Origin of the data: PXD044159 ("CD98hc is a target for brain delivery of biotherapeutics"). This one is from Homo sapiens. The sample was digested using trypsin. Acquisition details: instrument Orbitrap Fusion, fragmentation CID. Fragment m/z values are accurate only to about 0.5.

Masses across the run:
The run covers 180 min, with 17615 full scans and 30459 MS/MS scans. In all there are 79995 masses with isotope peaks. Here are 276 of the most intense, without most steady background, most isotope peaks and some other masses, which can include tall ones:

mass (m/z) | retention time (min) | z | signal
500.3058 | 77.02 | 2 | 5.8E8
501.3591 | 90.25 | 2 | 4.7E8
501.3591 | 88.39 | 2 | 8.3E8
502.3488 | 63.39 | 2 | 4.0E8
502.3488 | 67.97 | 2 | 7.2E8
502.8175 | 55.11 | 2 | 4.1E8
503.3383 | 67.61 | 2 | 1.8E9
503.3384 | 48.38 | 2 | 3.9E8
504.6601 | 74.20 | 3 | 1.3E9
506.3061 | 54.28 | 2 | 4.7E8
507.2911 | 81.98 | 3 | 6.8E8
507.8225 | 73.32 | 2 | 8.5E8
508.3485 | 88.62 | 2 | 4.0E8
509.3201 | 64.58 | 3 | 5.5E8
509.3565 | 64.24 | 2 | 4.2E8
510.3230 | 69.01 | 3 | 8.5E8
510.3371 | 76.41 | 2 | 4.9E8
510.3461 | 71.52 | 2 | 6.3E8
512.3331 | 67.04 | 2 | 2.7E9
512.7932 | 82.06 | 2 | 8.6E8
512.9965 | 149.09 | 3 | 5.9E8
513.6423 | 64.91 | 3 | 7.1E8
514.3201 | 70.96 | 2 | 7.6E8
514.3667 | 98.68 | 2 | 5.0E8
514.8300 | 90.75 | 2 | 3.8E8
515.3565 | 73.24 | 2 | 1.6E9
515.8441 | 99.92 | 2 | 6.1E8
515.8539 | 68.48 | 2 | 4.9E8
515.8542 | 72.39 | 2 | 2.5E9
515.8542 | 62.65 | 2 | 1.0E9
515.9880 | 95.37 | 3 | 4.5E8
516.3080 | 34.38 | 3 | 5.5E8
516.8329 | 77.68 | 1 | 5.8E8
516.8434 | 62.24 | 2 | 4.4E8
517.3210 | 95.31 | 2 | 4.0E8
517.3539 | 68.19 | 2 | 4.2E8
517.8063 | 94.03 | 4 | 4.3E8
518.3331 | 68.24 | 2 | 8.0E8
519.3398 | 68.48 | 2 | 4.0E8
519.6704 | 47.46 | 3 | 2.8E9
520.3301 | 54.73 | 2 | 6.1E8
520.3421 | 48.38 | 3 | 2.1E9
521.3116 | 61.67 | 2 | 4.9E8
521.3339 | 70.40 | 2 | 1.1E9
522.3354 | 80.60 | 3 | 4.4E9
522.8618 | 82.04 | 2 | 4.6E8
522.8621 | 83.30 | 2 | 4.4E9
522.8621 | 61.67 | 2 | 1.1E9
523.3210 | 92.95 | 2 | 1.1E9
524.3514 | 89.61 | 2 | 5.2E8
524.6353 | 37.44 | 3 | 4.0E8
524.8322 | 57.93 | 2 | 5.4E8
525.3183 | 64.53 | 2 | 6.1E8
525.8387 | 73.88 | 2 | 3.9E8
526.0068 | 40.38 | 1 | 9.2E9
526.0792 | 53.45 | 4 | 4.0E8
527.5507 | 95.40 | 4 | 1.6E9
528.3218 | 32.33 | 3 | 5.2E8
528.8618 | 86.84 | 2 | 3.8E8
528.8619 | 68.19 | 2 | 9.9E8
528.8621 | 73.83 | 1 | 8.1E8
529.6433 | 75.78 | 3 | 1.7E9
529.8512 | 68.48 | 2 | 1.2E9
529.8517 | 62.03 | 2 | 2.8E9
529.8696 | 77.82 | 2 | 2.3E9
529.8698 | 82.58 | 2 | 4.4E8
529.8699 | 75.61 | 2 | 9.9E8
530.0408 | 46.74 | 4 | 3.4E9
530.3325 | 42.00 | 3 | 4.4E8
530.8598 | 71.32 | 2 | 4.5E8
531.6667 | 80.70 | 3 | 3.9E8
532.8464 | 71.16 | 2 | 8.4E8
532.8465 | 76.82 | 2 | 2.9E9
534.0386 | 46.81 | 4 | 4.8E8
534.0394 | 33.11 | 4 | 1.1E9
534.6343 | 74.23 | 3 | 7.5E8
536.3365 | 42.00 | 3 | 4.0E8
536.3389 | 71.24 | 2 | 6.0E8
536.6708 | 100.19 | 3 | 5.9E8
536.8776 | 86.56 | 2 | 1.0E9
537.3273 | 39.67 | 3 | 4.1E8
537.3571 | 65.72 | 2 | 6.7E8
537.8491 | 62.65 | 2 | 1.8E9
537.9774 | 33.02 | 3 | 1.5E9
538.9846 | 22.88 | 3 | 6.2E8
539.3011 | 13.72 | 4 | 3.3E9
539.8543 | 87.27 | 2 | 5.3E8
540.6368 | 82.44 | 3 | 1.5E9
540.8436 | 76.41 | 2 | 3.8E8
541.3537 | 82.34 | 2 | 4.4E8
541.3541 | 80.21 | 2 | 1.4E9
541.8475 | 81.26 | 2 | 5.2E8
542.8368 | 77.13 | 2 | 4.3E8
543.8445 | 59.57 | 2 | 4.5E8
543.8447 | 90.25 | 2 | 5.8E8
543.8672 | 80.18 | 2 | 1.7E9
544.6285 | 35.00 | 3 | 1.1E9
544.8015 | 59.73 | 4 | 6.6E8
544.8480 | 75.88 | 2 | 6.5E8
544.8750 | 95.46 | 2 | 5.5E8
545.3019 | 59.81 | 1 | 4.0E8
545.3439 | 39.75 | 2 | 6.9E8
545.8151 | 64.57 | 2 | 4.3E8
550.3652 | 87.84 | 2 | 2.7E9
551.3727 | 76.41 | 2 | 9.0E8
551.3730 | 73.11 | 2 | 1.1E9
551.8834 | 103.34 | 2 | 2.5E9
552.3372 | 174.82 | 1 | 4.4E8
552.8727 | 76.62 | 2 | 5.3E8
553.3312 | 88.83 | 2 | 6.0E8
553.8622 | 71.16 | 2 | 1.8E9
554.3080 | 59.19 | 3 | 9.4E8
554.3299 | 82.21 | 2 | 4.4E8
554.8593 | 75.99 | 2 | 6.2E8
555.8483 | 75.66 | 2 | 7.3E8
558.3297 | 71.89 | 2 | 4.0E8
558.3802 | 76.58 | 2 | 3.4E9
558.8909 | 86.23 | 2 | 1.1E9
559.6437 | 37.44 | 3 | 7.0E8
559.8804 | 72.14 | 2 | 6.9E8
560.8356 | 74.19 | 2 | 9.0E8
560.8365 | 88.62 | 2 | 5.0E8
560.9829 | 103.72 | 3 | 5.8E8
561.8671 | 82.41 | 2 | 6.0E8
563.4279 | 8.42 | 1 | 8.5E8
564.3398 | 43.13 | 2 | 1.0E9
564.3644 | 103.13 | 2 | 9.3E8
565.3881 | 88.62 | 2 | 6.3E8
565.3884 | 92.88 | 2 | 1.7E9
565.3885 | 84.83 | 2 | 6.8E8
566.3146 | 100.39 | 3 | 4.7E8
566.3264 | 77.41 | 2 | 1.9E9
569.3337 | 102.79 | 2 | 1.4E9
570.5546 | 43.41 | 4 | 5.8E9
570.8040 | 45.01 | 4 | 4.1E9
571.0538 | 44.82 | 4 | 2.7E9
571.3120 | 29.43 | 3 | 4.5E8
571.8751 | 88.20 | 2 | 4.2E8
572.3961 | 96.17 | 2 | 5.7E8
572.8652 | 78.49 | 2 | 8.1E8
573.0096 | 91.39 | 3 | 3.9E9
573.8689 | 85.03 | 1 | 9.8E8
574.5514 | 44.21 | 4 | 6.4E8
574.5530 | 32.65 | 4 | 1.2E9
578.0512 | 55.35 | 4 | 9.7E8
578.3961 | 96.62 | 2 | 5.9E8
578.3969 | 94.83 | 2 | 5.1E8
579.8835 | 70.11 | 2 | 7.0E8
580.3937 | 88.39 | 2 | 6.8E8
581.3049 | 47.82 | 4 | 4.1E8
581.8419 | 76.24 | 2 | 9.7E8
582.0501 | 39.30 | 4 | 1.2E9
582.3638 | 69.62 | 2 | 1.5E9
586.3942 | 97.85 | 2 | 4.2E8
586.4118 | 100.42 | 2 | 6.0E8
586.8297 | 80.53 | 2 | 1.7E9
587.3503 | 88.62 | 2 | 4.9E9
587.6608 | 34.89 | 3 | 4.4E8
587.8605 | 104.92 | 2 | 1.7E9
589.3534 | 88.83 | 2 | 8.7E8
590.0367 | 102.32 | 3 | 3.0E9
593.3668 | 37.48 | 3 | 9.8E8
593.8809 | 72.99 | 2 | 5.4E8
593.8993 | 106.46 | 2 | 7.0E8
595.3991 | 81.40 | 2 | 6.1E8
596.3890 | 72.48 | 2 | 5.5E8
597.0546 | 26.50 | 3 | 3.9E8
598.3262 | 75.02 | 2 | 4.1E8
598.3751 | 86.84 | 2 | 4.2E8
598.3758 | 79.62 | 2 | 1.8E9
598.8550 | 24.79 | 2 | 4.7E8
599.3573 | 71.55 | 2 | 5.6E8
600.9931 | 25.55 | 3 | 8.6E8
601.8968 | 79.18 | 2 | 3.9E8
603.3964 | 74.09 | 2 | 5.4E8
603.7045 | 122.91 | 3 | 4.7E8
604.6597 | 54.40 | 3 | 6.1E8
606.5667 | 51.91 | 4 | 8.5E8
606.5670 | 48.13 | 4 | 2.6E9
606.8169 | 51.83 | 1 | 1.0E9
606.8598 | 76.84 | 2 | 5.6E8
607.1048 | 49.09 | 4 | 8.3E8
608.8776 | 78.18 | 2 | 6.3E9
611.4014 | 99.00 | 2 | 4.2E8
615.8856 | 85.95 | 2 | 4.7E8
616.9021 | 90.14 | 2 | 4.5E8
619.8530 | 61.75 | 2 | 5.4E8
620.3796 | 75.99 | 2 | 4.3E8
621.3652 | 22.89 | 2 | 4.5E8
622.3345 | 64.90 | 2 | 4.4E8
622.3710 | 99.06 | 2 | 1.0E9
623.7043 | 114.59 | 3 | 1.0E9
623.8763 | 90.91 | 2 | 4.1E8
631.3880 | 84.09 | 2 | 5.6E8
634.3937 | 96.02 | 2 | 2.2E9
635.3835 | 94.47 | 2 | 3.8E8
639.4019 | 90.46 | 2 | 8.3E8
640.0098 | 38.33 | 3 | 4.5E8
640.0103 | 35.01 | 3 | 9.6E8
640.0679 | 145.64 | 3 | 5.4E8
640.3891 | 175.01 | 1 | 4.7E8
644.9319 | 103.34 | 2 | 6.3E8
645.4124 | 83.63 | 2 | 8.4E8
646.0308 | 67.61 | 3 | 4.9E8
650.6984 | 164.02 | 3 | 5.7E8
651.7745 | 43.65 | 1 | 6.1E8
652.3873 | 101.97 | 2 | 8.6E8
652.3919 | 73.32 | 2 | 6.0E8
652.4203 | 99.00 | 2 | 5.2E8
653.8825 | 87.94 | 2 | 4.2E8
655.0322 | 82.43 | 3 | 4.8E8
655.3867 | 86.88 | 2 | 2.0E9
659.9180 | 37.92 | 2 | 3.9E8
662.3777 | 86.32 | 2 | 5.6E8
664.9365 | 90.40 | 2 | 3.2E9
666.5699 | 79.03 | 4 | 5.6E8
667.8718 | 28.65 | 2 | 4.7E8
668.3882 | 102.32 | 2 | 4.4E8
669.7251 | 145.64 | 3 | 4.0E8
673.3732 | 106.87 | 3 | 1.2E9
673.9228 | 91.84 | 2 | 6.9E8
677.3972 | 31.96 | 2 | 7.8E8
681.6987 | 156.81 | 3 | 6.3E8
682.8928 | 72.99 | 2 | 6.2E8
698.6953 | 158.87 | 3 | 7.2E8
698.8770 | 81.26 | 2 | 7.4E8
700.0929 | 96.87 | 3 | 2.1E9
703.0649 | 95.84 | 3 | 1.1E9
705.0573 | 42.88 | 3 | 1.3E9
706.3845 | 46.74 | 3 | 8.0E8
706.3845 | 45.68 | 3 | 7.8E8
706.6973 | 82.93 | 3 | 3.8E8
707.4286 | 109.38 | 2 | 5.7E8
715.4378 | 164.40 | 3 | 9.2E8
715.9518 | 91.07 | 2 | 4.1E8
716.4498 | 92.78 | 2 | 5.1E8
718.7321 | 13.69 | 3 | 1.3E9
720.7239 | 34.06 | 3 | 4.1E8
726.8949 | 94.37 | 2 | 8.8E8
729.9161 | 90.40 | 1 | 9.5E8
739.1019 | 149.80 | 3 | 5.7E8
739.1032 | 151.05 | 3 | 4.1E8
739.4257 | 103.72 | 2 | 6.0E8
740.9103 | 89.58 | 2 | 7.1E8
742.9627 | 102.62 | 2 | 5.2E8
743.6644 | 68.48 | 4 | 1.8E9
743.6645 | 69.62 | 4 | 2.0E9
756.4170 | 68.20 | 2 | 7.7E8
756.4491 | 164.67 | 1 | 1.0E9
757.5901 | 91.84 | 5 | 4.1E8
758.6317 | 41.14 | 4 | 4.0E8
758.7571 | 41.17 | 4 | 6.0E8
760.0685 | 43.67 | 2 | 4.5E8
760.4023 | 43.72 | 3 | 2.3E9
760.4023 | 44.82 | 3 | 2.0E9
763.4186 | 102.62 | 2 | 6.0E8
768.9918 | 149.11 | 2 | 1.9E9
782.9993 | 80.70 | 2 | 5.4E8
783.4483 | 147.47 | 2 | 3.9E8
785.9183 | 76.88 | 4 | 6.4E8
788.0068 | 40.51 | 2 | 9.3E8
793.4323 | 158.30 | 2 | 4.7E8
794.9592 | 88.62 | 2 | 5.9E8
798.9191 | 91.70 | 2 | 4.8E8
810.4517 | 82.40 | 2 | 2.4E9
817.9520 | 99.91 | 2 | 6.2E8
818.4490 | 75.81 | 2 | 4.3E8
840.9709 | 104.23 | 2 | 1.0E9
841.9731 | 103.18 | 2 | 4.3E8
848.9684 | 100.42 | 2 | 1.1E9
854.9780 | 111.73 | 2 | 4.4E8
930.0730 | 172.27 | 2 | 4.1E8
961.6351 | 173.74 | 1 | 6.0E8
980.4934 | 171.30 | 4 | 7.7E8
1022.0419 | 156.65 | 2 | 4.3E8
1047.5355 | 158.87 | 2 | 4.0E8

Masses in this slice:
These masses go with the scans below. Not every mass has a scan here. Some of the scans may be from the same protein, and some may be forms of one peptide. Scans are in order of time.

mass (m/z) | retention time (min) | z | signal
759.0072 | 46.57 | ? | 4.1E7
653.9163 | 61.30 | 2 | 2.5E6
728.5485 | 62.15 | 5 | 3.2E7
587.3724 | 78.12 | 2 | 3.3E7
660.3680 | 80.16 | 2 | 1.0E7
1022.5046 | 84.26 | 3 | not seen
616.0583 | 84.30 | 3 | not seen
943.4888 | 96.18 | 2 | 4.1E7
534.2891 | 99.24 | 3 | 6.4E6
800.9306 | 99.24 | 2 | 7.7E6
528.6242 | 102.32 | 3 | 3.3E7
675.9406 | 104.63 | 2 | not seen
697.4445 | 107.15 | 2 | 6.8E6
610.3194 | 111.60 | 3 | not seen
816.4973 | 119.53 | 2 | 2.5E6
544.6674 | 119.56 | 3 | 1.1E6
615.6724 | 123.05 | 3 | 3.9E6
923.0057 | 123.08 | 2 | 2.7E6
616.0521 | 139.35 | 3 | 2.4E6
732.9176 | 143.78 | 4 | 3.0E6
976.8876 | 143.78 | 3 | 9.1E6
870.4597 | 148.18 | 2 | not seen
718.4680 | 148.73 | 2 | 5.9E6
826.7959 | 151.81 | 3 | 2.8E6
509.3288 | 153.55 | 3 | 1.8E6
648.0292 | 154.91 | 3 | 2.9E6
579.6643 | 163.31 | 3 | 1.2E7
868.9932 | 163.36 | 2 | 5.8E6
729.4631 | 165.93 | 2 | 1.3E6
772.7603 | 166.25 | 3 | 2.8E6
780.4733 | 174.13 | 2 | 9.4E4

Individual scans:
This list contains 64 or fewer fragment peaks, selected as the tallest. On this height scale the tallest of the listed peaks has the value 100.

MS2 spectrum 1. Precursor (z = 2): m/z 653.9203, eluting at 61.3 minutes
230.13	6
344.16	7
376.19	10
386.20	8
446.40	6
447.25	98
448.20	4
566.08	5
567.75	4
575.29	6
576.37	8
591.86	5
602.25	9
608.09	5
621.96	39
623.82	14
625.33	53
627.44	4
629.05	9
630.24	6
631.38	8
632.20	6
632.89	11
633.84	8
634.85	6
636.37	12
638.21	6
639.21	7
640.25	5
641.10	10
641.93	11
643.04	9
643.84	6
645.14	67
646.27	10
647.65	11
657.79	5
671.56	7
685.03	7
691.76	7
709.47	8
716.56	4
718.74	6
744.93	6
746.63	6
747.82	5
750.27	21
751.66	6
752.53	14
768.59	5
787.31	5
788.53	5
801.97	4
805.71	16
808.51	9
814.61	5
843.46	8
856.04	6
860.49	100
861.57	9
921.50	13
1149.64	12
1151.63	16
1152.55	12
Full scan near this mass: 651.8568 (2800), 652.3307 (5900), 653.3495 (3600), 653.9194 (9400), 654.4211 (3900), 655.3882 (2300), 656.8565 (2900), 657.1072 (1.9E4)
Candidate: (tmt)-RIVFDAK(tmt) (90%)
From: Protein disulfide-isomerase TMX3 (TMX3, Q96JJ7)
Marked peaks: y1 at 376.19, y2 at 447.25, y4 at 709.47, y5 at 808.51, y6 at 921.50, b1 at 386.20, b5 at 860.49, b5-NH3 at 843.46, precursor-H2O²⁺ at 645.14, y2+i at 448.20, b5+i at 861.57

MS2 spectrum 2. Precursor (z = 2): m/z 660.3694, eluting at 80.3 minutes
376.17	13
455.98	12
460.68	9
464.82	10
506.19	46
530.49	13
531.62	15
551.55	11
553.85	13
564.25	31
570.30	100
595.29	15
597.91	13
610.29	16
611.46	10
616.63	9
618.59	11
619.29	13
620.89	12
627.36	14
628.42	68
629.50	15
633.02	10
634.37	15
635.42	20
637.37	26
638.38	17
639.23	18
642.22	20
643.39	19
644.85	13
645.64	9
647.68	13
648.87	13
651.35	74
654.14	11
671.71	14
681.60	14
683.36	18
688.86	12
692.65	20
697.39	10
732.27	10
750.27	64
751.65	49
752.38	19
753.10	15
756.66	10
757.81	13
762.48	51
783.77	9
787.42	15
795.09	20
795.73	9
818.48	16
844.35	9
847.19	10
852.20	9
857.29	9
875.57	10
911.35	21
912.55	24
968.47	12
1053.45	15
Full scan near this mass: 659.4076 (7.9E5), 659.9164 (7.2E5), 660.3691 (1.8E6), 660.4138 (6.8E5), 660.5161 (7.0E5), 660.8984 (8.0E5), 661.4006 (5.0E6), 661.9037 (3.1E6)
Candidate: (ac)-SHPSWLPPK(tmt) (50%)
From: Lipoma-preferred partner (LPP, Q93052), if the peptide is right
Marked peaks: y1 at 376.17, y3 at 570.30, y4 at 683.36, b6 at 750.27, b6-H2O at 732.27, precursor-H2O²⁺ at 651.35

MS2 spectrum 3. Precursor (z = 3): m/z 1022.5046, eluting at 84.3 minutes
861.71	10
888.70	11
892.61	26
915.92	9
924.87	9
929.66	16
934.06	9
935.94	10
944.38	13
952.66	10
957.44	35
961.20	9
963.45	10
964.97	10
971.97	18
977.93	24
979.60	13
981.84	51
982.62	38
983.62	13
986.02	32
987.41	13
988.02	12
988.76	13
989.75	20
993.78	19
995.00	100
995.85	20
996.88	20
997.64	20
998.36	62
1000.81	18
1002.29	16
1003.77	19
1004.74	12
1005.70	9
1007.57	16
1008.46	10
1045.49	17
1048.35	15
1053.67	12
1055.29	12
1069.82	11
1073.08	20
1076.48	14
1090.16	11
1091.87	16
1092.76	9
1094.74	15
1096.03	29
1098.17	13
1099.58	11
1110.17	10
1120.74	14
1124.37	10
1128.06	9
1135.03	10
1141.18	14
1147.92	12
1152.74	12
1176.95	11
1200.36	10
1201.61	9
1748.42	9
Candidate: none found

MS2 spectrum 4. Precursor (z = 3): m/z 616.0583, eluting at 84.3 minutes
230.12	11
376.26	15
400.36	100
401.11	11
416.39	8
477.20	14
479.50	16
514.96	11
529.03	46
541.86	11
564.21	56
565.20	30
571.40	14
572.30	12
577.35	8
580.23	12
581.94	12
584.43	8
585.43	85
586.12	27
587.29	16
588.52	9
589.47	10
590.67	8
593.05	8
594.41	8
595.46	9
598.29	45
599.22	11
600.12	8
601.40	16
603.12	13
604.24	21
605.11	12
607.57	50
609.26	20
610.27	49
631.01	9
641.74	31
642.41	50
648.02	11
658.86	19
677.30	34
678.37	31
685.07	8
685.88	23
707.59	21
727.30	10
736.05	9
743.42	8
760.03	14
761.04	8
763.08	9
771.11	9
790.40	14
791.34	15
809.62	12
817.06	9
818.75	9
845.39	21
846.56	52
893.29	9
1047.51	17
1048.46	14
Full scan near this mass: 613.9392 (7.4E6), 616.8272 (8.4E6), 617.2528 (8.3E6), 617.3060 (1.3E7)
Candidate: (tmt)-K(tmt)PDGTVLLSTK(tmt) (99%)
From: Tyrosine-protein kinase receptor Tie-1 (TIE1, P35590)
Marked peaks: y1 at 376.26, y2 at 477.20, y3 at 564.21, y4 at 677.30, y5 at 790.40, y8 at 1047.51, y9²⁺ at 581.94, b3²⁺ at 400.36, b5²⁺ at 479.50, b6²⁺ at 529.03, b7²⁺ at 585.43, b8²⁺ at 642.41, b10²⁺ at 736.05, precursor-H2O³⁺ at 610.27, y8+i at 1048.46

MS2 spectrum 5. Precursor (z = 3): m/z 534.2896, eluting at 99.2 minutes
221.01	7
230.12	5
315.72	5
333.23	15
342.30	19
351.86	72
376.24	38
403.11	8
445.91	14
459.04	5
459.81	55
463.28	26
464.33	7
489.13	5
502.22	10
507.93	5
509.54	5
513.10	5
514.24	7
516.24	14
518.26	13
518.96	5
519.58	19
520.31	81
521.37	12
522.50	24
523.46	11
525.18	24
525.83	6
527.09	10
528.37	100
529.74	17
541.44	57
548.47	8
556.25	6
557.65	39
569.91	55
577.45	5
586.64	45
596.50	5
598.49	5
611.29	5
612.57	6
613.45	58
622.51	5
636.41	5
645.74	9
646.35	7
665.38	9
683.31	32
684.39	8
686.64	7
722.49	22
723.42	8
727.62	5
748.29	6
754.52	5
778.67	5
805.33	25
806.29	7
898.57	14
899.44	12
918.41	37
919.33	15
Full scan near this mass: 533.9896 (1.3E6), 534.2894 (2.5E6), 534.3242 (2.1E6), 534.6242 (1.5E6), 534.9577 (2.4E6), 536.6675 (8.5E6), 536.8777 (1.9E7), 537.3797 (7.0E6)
Candidate: (tmt)-C(cam)NPFGIYGSK(tmt) (99%)
From: Cytokine receptor-like factor 1 (CRLF1, O75462)
Marked peaks: y1 at 376.24, y2 at 463.28, y3 at 520.31, y4 at 683.31, y4²⁺ at 342.30, b4 at 748.29, b5 at 805.33, b6 at 918.41, b6²⁺ at 459.81, b7²⁺ at 541.44, b8²⁺ at 569.91, b9²⁺ at 613.45, y3-H2O at 502.22, y4-H2O at 665.38, precursor-H2O³⁺ at 528.37, y2+i at 464.33, y3+i at 521.37, y4+i at 684.39, b5+i at 806.29, b6+i at 919.33

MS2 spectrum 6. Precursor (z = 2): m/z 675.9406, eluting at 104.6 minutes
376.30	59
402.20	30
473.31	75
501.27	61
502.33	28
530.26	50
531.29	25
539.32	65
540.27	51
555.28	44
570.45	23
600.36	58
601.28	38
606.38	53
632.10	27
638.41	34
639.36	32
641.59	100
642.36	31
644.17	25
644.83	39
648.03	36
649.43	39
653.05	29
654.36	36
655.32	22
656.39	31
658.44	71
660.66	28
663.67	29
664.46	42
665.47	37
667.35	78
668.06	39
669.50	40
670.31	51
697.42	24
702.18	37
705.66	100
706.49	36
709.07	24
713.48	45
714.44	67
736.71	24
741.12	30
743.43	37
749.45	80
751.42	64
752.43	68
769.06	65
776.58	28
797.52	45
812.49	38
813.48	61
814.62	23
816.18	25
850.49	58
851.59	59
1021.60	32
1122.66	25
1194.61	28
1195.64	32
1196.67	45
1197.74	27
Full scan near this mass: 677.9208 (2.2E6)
Candidate: (tmt)-TAVVLVYK(tmt) (99%)
From: Rho guanine nucleotide exchange factor TIAM1 (TIAM1, Q13009)
Marked peaks: y1 at 376.30, y2 at 539.32, y3 at 638.41, y4 at 751.42, y5 at 850.49, b2 at 402.20, b3 at 501.27, b4 at 600.36, b5 at 713.48, b6 at 812.49, a3 at 473.31

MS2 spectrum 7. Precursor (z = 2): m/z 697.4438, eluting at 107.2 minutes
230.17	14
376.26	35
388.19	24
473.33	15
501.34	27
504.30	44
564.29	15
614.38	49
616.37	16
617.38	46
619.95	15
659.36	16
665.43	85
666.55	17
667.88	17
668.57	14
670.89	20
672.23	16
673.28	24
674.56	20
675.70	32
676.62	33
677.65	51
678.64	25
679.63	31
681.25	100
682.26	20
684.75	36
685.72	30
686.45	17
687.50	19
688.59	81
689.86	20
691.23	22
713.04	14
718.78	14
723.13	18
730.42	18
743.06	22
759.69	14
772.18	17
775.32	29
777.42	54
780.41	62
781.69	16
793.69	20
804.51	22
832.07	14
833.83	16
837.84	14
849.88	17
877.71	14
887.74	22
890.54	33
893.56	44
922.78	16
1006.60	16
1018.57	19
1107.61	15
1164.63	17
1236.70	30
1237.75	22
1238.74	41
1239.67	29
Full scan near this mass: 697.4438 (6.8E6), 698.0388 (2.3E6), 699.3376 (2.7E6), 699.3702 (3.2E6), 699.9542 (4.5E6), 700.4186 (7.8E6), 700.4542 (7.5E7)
Candidate: (tmt)-GTILYLQK(tmt) (99%)
From: PH and SEC7 domain-containing protein 2 (PSD2, Q9BQI7)
Marked peaks: y1 at 376.26, y2 at 504.30, y3 at 617.38, y4 at 780.41, y5 at 893.56, y6 at 1006.60, y7 at 1107.61, b2 at 388.19, b3 at 501.34, b4 at 614.38, b5 at 777.42, b6 at 890.54, b7 at 1018.57, a3 at 473.33, precursor-H2O²⁺ at 688.59

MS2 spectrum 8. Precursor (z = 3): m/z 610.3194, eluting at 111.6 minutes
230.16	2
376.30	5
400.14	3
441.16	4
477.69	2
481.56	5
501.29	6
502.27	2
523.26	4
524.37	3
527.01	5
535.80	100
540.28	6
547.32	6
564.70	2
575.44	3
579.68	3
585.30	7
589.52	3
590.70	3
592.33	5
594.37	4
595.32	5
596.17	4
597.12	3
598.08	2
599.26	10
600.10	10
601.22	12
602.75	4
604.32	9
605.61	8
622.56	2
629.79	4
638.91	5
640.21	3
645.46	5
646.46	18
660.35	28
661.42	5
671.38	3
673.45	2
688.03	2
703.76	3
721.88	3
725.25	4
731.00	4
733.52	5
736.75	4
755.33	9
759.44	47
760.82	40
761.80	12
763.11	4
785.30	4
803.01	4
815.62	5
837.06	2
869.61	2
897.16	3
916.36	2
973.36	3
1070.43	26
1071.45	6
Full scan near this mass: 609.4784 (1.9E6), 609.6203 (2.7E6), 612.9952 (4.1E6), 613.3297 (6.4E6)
Candidate: (tmt)-MSVIVPGMNMVHER (99%)
From: Tubby protein homolog (TUB, P50607)
Marked peaks: y3 at 441.16, y4 at 540.28, y5 at 671.38, y6 at 785.30, y7 at 916.36, y8 at 973.36, y9 at 1070.43, y9²⁺ at 535.80, y10²⁺ at 585.30, b3 at 547.32, b4 at 660.35, b5 at 759.44, b12-NH3²⁺ at 755.33, precursor-H2O³⁺ at 604.32, b4+i at 661.42, y9+i at 1071.45

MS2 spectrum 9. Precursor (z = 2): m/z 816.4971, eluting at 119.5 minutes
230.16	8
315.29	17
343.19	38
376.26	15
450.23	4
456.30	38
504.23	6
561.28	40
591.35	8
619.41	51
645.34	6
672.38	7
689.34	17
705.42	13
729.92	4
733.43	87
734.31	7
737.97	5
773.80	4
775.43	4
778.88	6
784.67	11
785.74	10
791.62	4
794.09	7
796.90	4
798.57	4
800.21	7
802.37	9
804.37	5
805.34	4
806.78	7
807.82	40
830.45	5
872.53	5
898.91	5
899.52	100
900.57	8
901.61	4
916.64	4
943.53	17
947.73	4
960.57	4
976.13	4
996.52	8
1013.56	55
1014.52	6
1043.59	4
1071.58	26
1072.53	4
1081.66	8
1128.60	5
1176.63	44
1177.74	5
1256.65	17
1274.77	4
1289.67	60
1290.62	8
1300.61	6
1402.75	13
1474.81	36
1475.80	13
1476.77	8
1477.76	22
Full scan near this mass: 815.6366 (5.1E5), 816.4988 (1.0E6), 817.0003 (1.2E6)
Candidate: (tmt)-ILYNPLQGQK(tmt) (99%)
From: CCN family member 1 (CCN1, O00622)
Marked peaks: y1 at 376.26, y2 at 504.23, y3 at 561.28, y4 at 689.34, y5 at 802.37, y6 at 899.52, y6²⁺ at 450.23, y7 at 1013.56, y8 at 1176.63, y9 at 1289.67, y9²⁺ at 645.34, b1 at 343.19, b2 at 456.30, b3 at 619.41, b4 at 733.43, b5 at 830.45, b6 at 943.53, b7 at 1071.58, b8 at 1128.60, b9 at 1256.65, y4-NH3 at 672.38, y7-NH3 at 996.52, a1 at 315.29, a3 at 591.35, a4 at 705.42, a7 at 1043.59, precursor-H2O²⁺ at 807.82, b4+i at 734.31, y6+i at 900.57, y7+i at 1014.52, b7+i at 1072.53, y8+i at 1177.74, y9+i at 1290.62

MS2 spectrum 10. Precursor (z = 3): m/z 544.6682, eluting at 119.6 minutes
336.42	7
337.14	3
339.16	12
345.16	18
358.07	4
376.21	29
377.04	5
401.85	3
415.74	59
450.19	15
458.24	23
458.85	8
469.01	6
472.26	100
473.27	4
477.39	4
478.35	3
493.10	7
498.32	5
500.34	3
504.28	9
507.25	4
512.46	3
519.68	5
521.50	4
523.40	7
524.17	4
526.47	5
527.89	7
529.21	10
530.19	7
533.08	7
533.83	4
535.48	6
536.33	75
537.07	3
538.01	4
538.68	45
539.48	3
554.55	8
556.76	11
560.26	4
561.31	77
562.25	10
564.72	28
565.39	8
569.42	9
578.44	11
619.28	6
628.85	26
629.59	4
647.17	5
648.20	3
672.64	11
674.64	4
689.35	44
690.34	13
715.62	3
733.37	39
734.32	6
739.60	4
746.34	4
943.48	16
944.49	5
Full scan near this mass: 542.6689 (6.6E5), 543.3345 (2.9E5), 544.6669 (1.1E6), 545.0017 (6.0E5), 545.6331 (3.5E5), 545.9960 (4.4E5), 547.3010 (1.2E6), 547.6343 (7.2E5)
The same neutral mass as scan 9, at another charge and at about the same time. Recurring here: scan 9's b3, b4, b6, y1, y2, y3, y4 and y6²⁺.
Candidate: (tmt)-ILYNPLQGQK(tmt) (99%)
From: CCN family member 1 (CCN1, O00622)
Marked peaks: y1 at 376.21, y2 at 504.28, y3 at 561.31, y4 at 689.35, y4²⁺ at 345.16, y5²⁺ at 401.85, y6²⁺ at 450.19, y7²⁺ at 507.25, b3 at 619.28, b4 at 733.37, b5²⁺ at 415.74, b6 at 943.48, b6²⁺ at 472.26, b7²⁺ at 536.33, b8²⁺ at 564.72, b9²⁺ at 628.85, precursor-H2O³⁺ at 538.68, y1+i at 377.04, y3+i at 562.25, y4+i at 690.34, b4+i at 734.32, b6+i at 944.49

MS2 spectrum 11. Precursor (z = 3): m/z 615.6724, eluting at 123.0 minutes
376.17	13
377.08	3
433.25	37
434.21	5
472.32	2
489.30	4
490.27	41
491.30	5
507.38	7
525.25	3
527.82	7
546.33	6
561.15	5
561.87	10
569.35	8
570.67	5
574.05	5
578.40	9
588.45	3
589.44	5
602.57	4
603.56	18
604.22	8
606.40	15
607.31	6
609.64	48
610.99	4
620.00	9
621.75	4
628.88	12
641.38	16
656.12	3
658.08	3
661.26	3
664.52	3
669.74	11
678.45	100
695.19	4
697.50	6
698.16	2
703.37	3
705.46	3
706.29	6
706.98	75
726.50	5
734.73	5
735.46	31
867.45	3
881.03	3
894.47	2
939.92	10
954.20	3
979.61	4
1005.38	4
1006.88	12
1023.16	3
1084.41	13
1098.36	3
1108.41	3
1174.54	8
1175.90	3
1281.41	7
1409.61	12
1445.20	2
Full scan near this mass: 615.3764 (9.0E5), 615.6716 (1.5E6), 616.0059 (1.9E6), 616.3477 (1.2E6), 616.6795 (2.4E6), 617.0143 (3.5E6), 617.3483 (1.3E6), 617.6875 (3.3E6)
Candidate: (tmt)-YNVFNFQNVGGK(tmt) (99%)
From: Metabotropic glutamate receptor 3 (GRM3, Q14832)
Marked peaks: y1 at 376.17, y2 at 433.25, y3 at 490.27, y4 at 589.44, y5 at 703.37, b2 at 507.38, b3 at 606.40, b5 at 867.45, b8²⁺ at 628.88, b9²⁺ at 678.45, b10²⁺ at 706.98, b11²⁺ at 735.46, y3-H2O at 472.32, b2-H2O at 489.30, a3 at 578.40, b8-H2O²⁺ or y9²⁺ at 620.00, y10²⁺ or b9-H2O²⁺ at 669.74, precursor-H2O³⁺ at 609.64, y1+i at 377.08, y2+i at 434.21, y3+i at 491.30, b3+i at 607.31

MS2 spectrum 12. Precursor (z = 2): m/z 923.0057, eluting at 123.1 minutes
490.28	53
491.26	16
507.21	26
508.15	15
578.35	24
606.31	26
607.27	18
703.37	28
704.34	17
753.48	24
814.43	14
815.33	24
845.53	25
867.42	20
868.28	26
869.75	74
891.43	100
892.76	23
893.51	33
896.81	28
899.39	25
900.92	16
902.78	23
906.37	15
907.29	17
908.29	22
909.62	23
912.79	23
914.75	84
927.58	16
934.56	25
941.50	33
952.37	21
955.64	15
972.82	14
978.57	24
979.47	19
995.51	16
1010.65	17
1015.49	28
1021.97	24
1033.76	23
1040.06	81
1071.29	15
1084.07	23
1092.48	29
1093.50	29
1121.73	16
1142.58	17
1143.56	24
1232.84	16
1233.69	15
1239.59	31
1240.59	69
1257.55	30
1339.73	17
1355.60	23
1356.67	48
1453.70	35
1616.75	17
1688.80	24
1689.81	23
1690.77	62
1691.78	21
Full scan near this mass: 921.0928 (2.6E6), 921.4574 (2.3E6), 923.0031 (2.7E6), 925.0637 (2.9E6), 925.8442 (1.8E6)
Same neutral mass as scan 11, in a different charge state and at about the same time. The peaks in common include that scan's b2, b3, b5, y3 and y5.
Candidate: (tmt)-YNVFNFQNVGGK(tmt) (99%)
From: Metabotropic glutamate receptor 3 (GRM3, Q14832)
Marked peaks: y3 at 490.28, y5 at 703.37, y7 at 978.57, y8 at 1092.48, y9 at 1239.59, b2 at 507.21, b3 at 606.31, b4 at 753.48, b5 at 867.42, b7 at 1142.58, b9 at 1355.60, y6-NH3 at 814.43, a3 at 578.35, precursor-NH3²⁺ at 914.75, y3+i at 491.26, y5+i at 704.34

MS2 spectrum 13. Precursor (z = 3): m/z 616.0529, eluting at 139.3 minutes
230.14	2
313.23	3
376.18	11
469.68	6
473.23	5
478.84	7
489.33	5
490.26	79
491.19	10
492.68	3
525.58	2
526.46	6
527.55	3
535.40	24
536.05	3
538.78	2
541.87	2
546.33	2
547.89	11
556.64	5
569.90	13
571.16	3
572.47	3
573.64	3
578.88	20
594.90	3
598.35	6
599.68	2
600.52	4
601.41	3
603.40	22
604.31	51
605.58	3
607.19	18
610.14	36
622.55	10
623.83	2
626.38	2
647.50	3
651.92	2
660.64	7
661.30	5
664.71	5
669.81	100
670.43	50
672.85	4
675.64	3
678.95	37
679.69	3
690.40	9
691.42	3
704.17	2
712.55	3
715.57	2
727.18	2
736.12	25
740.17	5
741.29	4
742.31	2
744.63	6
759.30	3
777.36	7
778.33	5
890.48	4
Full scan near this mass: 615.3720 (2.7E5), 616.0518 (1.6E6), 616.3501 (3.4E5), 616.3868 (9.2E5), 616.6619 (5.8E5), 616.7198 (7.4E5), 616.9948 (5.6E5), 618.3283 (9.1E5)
Candidate: K(tmt)GDVLTLLSSINK(tmt) (80%); (tmt)-KGDVLTLLSSINK(tmt) (10%)
From: Spectrin alpha chain, erythrocytic 1 (SPTA1, P02549)
Marked peaks (top candidate): y1 at 376.18, y2 at 490.26, y3 at 603.40, y4 at 690.40, y5 at 777.36, y6 at 890.48, b7²⁺ at 478.84, b8²⁺ at 535.40, b9²⁺ at 578.88, b10²⁺ at 622.55, b11²⁺ at 678.95, y2-NH3 at 473.23, b9-H2O²⁺ at 569.90, b11-H2O²⁺ at 669.81, b12²⁺ or y12-H2O²⁺ at 736.12, precursor-H2O³⁺ at 610.14, y2+i at 491.19, y4+i at 691.42

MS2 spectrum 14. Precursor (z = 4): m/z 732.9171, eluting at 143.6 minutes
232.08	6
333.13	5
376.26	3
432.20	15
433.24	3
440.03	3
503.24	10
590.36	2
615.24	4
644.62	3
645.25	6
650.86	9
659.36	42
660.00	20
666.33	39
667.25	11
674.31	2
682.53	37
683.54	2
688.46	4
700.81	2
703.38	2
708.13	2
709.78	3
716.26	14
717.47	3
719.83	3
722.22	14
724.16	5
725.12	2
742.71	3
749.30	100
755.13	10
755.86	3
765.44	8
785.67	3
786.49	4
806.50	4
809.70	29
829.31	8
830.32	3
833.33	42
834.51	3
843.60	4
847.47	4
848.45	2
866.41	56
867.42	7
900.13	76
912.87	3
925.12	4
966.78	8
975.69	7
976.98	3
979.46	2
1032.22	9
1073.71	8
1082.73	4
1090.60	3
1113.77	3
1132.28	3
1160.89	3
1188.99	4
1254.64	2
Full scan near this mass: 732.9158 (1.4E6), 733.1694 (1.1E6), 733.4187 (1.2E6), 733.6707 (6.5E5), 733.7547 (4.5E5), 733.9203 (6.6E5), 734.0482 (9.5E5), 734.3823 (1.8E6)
Candidate: (tmt)-STATISGLK(tmt)PGVDYTITVYAVTGR (99%)
From: Fibronectin (FN1, P02751)
Marked peaks: y2 at 232.08, y3 at 333.13, y4 at 432.20, y5 at 503.24, y6 at 666.33, y7 at 765.44, y8 at 866.41, y9 at 979.46, y15²⁺ at 806.50, y19²⁺ at 1113.77, b4 at 590.36, b5 at 703.38, b7 at 847.47, b9²⁺ at 659.36, b13²⁺ at 843.60, b14²⁺ at 925.12, b15²⁺ at 975.69, b16²⁺ at 1032.22, b17²⁺ at 1082.73, b18²⁺ at 1132.28, b15-H2O²⁺ at 966.78, b17-H2O²⁺ at 1073.71, y14-H2O²⁺ or y14-NH3²⁺ at 749.30, y4+i at 433.24, y6+i at 667.25, y8+i at 867.42

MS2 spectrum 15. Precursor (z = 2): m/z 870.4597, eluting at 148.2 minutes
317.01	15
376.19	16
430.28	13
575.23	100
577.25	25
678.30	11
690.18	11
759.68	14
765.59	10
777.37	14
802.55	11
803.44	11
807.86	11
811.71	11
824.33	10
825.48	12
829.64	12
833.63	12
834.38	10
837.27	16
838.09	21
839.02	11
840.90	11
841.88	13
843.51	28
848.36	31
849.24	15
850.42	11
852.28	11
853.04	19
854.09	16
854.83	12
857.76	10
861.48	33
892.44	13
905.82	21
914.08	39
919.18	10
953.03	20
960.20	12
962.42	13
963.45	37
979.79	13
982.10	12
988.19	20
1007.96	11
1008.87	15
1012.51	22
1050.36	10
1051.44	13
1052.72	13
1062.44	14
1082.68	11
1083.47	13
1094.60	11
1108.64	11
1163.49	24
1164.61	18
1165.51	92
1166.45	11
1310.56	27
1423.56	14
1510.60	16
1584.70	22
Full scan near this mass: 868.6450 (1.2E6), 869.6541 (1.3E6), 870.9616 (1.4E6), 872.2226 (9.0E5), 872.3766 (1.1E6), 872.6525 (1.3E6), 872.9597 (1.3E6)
Candidate: (tmt)-SIFTVC(cam)LDATMPR (90%)
From: Carnitine O-acetyltransferase (CRAT, P43155)
Marked peaks: y5 at 575.23, y6 at 690.18, y7 at 803.44, y8 at 963.45, y9 at 1062.44, y10 at 1163.49, y11 at 1310.56, y12 at 1423.56, b1 at 317.01, b2 at 430.28, b3 at 577.25, b4 at 678.30, b5 at 777.37, b8 at 1165.51, precursor-H2O²⁺ at 861.48, y10+i at 1164.61, b8+i at 1166.45

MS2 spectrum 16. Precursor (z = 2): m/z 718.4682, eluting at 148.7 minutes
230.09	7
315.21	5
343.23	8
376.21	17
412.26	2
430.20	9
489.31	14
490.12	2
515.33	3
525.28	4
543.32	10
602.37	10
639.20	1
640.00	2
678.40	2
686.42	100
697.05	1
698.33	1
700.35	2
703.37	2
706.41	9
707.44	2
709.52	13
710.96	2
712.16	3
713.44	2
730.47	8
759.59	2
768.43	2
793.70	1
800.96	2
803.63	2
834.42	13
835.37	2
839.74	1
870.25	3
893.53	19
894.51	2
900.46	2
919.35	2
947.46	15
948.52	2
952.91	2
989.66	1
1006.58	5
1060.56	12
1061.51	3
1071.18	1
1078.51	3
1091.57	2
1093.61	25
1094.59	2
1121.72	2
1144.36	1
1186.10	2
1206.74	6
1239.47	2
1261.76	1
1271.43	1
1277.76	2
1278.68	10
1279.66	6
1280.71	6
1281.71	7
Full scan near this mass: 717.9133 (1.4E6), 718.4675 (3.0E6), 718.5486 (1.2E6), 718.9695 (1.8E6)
Candidate: (tmt)-ISIYQIIK(tmt) (99%)
From: Bone morphogenetic protein 5 (BMP5, P22003)
Marked peaks: y1 at 376.21, y2 at 489.31, y3 at 602.37, y4 at 730.47, y5 at 893.53, y6 at 1006.58, y7 at 1093.61, b1 at 343.23, b2 at 430.20, b3 at 543.32, b4 at 706.41, b5 at 834.42, b6 at 947.46, b7 at 1060.56, b3-H2O at 525.28, a1 at 315.21, a3 at 515.33, precursor-H2O²⁺ at 709.52, y2+i at 490.12, b4+i at 707.44, b5+i at 835.37, y5+i at 894.51, b6+i at 948.52, b7+i at 1061.51, y7+i at 1094.59

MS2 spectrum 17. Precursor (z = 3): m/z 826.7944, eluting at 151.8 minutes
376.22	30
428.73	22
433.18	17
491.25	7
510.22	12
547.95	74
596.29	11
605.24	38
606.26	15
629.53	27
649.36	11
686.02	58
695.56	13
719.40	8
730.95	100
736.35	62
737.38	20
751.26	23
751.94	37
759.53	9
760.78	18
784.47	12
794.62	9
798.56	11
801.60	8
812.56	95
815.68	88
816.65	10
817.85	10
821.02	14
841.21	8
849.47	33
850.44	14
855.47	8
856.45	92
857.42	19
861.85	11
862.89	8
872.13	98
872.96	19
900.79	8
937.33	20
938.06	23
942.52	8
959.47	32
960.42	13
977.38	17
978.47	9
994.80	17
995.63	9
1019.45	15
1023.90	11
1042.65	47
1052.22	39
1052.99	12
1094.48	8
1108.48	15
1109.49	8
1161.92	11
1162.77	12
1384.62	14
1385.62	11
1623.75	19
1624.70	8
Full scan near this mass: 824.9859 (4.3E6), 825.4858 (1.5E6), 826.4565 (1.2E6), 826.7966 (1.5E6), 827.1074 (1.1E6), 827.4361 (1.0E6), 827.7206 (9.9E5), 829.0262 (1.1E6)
Candidate: unknown

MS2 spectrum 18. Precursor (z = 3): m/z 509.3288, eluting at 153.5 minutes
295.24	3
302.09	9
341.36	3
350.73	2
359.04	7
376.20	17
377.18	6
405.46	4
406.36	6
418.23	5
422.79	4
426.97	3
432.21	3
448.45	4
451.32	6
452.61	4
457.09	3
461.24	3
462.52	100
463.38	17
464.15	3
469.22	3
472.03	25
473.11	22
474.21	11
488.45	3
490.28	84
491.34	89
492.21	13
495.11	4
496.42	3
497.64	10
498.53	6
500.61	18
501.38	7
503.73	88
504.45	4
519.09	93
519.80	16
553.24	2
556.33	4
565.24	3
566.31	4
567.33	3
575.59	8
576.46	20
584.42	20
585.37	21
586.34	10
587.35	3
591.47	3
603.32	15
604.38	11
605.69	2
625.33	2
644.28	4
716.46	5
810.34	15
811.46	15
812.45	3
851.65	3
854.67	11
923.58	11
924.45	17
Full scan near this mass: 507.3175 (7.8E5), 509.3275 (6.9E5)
Candidate: (tmt)-LAGIPELLNK(tmt) (99%)
From: Ankyrin repeat domain-containing protein 13D (ANKRD13D, Q6ZTN6)
Marked peaks: y1 at 376.20, y2 at 490.28, y3 at 603.32, y3²⁺ at 302.09, y4 at 716.46, y6²⁺ at 472.03, b4 at 584.42, b6 at 810.34, b7 at 923.58, b7²⁺ at 462.52, b8²⁺ at 519.09, y3-H2O at 585.37, b4-H2O at 566.31, y7-NH3²⁺ or y7-H2O²⁺ at 519.80, y1+i at 377.18

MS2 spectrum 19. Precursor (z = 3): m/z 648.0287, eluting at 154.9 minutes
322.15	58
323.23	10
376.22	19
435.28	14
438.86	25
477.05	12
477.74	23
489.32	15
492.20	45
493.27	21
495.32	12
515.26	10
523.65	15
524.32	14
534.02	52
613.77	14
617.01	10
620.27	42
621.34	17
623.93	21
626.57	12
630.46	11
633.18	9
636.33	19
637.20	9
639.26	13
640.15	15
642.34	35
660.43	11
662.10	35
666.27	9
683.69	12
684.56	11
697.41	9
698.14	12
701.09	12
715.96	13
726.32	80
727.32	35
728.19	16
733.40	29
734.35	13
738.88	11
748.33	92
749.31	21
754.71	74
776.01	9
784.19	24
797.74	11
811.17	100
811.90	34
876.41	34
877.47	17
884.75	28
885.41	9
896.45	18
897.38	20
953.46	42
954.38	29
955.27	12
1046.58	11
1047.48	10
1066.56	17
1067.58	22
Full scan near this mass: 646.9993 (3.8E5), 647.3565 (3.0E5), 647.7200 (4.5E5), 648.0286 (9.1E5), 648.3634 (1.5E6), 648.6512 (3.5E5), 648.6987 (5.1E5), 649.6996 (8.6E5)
Candidate: (tmt)-YINLYGLQQQGIFR (99%)
From: SLIT-ROBO Rho GTPase-activating protein 3 (SRGAP3, O43295)
Marked peaks: y2 at 322.15, y3 at 435.28, y4 at 492.20, y6 at 748.33, y7 at 876.41, y7²⁺ at 438.86, y8²⁺ at 495.32, y9 at 1046.58, y9²⁺ at 523.65, b4 at 733.40, b5 at 896.45, b6 at 953.46, b7 at 1066.56, b7²⁺ at 534.02, b10²⁺ at 726.32, b11²⁺ at 754.71, b12²⁺ at 811.17, y5 or b3 at 620.27, b9²⁺ or y11²⁺ at 662.10, precursor-H2O³⁺ at 642.34, b4+i at 734.35, y6+i at 749.31, y7+i at 877.47, b6+i at 954.38

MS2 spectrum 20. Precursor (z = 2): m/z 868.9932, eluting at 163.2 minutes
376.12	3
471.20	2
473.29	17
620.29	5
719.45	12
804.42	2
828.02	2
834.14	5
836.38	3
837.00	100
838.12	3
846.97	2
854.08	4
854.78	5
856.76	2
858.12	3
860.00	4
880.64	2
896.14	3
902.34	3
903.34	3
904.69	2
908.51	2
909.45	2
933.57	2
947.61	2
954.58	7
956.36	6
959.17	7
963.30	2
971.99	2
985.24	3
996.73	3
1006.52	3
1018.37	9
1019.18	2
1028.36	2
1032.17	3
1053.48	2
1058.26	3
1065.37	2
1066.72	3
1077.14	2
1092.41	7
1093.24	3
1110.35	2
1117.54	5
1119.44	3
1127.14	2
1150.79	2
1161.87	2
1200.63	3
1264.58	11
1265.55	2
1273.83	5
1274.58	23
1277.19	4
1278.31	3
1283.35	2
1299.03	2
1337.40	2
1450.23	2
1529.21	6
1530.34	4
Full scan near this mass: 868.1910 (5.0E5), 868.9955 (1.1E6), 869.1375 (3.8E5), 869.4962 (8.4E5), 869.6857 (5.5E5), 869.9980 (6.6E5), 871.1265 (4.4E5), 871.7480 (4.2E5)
Candidate: (tmt)-LQM(ox)WVDVFPK(tmt) (99%)
From: Myoferlin (MYOF, Q9NZM1)
Marked peaks: y1 at 376.12, y2 at 473.29, y3 at 620.29, y4 at 719.45, y7 at 1119.44, b2 at 471.20, b4 at 804.42, b6 at 1018.37, b7 at 1117.54, b8 at 1264.58, precursor-H2O²⁺ at 860.00, b6+i at 1019.18, b8+i at 1265.55

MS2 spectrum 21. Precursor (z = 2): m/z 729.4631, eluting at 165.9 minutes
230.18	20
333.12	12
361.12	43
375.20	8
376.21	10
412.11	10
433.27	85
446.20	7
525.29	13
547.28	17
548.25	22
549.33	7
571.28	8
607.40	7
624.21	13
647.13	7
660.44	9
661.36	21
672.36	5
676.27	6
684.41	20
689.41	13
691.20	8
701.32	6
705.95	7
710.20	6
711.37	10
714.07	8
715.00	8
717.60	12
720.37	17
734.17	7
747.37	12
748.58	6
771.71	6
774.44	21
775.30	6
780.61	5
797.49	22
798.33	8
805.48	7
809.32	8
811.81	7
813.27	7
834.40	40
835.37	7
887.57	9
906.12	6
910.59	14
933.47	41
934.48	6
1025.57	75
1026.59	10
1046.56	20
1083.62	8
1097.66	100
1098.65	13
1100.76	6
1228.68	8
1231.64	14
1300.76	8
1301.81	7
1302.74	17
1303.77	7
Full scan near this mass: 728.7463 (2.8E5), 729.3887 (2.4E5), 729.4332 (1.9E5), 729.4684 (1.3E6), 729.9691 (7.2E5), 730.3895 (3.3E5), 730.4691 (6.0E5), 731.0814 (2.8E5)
Candidate: (tmt)-MPLLLIDGK(tmt) (99%)
From: Lymphocyte cytosolic protein 2 (LCP2, Q13094)
Marked peaks: y1 at 376.21, y2 at 433.27, y3 at 548.25, y4 at 661.36, y5 at 774.44, y6 at 887.57, y8 at 1097.66, b1 at 361.12, b3 at 571.28, b4 at 684.41, b5 at 797.49, b6 at 910.59, b7 at 1025.57, a1 at 333.12, precursor-H2O²⁺ at 720.37, y5+i at 775.30, b5+i at 798.33, b7+i at 1026.59, y8+i at 1098.65

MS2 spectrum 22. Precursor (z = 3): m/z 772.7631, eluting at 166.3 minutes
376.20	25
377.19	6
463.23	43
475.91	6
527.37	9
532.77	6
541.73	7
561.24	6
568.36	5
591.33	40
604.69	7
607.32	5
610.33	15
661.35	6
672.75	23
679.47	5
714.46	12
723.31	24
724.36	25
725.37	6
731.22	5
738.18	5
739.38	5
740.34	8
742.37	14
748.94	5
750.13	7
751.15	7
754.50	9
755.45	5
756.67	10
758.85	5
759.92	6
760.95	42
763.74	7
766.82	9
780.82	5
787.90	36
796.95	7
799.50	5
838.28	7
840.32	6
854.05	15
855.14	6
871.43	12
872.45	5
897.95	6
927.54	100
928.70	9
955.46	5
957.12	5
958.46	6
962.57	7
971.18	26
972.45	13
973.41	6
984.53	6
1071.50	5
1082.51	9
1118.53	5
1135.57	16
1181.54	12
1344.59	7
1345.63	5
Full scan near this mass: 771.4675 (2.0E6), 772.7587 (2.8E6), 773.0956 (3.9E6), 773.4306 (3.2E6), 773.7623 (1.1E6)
Candidate: (tmt)-ALLSGAGPADVYTFNFSK(tmt) (99%)
From: DNA repair protein XRCC4 (XRCC4, Q13426)
Marked peaks: y1 at 376.20, y2 at 463.23, y3 at 610.33, y4 at 724.36, y5 at 871.43, y6 at 972.45, y7 at 1135.57, y7²⁺ at 568.36, y12²⁺ at 787.90, b3 at 527.37, b6 at 742.37, b7 at 799.50, b10 at 1082.51, b10²⁺ at 541.73, b11 at 1181.54, b11²⁺ at 591.33, b12 at 1344.59, b12²⁺ at 672.75, b13²⁺ at 723.31, b14²⁺ at 796.95, b15²⁺ at 854.05, b16²⁺ at 927.54, b17²⁺ at 971.18, y6-NH3 at 955.46, y7-NH3 at 1118.53, b10-H2O²⁺ at 532.77, b13-H2O²⁺ or a6 at 714.46, precursor-H2O³⁺ at 766.82, y1+i at 377.19, y4+i at 725.37, y5+i at 872.45, y6+i at 973.41, b12+i at 1345.63

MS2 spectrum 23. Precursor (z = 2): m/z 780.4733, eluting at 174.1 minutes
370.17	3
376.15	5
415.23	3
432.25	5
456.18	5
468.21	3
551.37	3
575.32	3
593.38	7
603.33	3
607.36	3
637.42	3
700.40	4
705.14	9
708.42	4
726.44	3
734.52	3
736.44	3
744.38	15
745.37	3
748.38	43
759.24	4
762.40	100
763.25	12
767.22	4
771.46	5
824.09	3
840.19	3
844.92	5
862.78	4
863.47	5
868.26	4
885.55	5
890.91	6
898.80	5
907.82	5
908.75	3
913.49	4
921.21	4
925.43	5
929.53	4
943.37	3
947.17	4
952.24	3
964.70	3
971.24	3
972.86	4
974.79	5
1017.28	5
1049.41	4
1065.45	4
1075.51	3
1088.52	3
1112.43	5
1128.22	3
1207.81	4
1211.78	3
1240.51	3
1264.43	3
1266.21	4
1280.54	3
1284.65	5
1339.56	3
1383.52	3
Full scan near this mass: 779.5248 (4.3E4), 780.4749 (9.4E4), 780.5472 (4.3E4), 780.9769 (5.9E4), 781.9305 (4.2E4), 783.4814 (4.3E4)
Candidate: not identified

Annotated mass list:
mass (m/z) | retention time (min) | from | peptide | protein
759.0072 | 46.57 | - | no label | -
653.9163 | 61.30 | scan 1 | (tmt)-RIVFDAK(tmt) | TMX3
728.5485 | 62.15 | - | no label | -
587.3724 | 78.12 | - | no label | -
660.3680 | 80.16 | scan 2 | (ac)-SHPSWLPPK(tmt) (uncertain) | LPP, if the peptide is right
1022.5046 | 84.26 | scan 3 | no label | -
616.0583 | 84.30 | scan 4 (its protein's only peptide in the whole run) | (tmt)-K(tmt)PDGTVLLSTK(tmt) | TIE1 (rests on one peptide)
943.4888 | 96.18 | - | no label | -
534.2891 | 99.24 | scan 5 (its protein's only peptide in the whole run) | (tmt)-C(cam)NPFGIYGSK(tmt) | CRLF1 (rests on one peptide)
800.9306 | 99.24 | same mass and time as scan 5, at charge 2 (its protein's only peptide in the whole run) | (tmt)-C(cam)NPFGIYGSK(tmt) | CRLF1 (rests on one peptide)
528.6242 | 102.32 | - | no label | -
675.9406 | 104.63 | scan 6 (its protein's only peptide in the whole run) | (tmt)-TAVVLVYK(tmt) | TIAM1 (rests on one peptide)
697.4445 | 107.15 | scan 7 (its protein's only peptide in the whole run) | (tmt)-GTILYLQK(tmt) | PSD2 (rests on one peptide)
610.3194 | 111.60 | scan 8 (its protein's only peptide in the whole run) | (tmt)-MSVIVPGMNMVHER | TUB (rests on one peptide)
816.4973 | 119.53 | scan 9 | (tmt)-ILYNPLQGQK(tmt) | CCN1
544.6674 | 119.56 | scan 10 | (tmt)-ILYNPLQGQK(tmt) | CCN1
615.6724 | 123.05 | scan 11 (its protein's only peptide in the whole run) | (tmt)-YNVFNFQNVGGK(tmt) | GRM3 (rests on one peptide)
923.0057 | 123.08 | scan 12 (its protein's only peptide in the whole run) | (tmt)-YNVFNFQNVGGK(tmt) | GRM3 (rests on one peptide)
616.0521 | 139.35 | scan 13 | K(tmt)GDVLTLLSSINK(tmt) (site uncertain) | SPTA1
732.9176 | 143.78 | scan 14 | (tmt)-STATISGLK(tmt)PGVDYTITVYAVTGR | FN1
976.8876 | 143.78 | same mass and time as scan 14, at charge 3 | (tmt)-STATISGLK(tmt)PGVDYTITVYAVTGR | FN1
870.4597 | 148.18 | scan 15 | (tmt)-SIFTVC(cam)LDATMPR | CRAT
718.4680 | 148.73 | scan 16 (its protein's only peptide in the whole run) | (tmt)-ISIYQIIK(tmt) | BMP5 (rests on one peptide)
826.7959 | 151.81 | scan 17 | no label | -
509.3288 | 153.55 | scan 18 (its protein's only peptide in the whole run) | (tmt)-LAGIPELLNK(tmt) | ANKRD13D (rests on one peptide)
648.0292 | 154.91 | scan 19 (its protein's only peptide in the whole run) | (tmt)-YINLYGLQQQGIFR | SRGAP3 (rests on one peptide)
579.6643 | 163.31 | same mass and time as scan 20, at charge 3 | (tmt)-LQM(ox)WVDVFPK(tmt) | MYOF
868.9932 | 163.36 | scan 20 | (tmt)-LQM(ox)WVDVFPK(tmt) | MYOF
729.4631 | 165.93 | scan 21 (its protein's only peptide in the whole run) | (tmt)-MPLLLIDGK(tmt) | LCP2 (rests on one peptide)
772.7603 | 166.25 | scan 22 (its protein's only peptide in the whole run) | (tmt)-ALLSGAGPADVYTFNFSK(tmt) | XRCC4 (rests on one peptide)
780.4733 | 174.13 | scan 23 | no label | -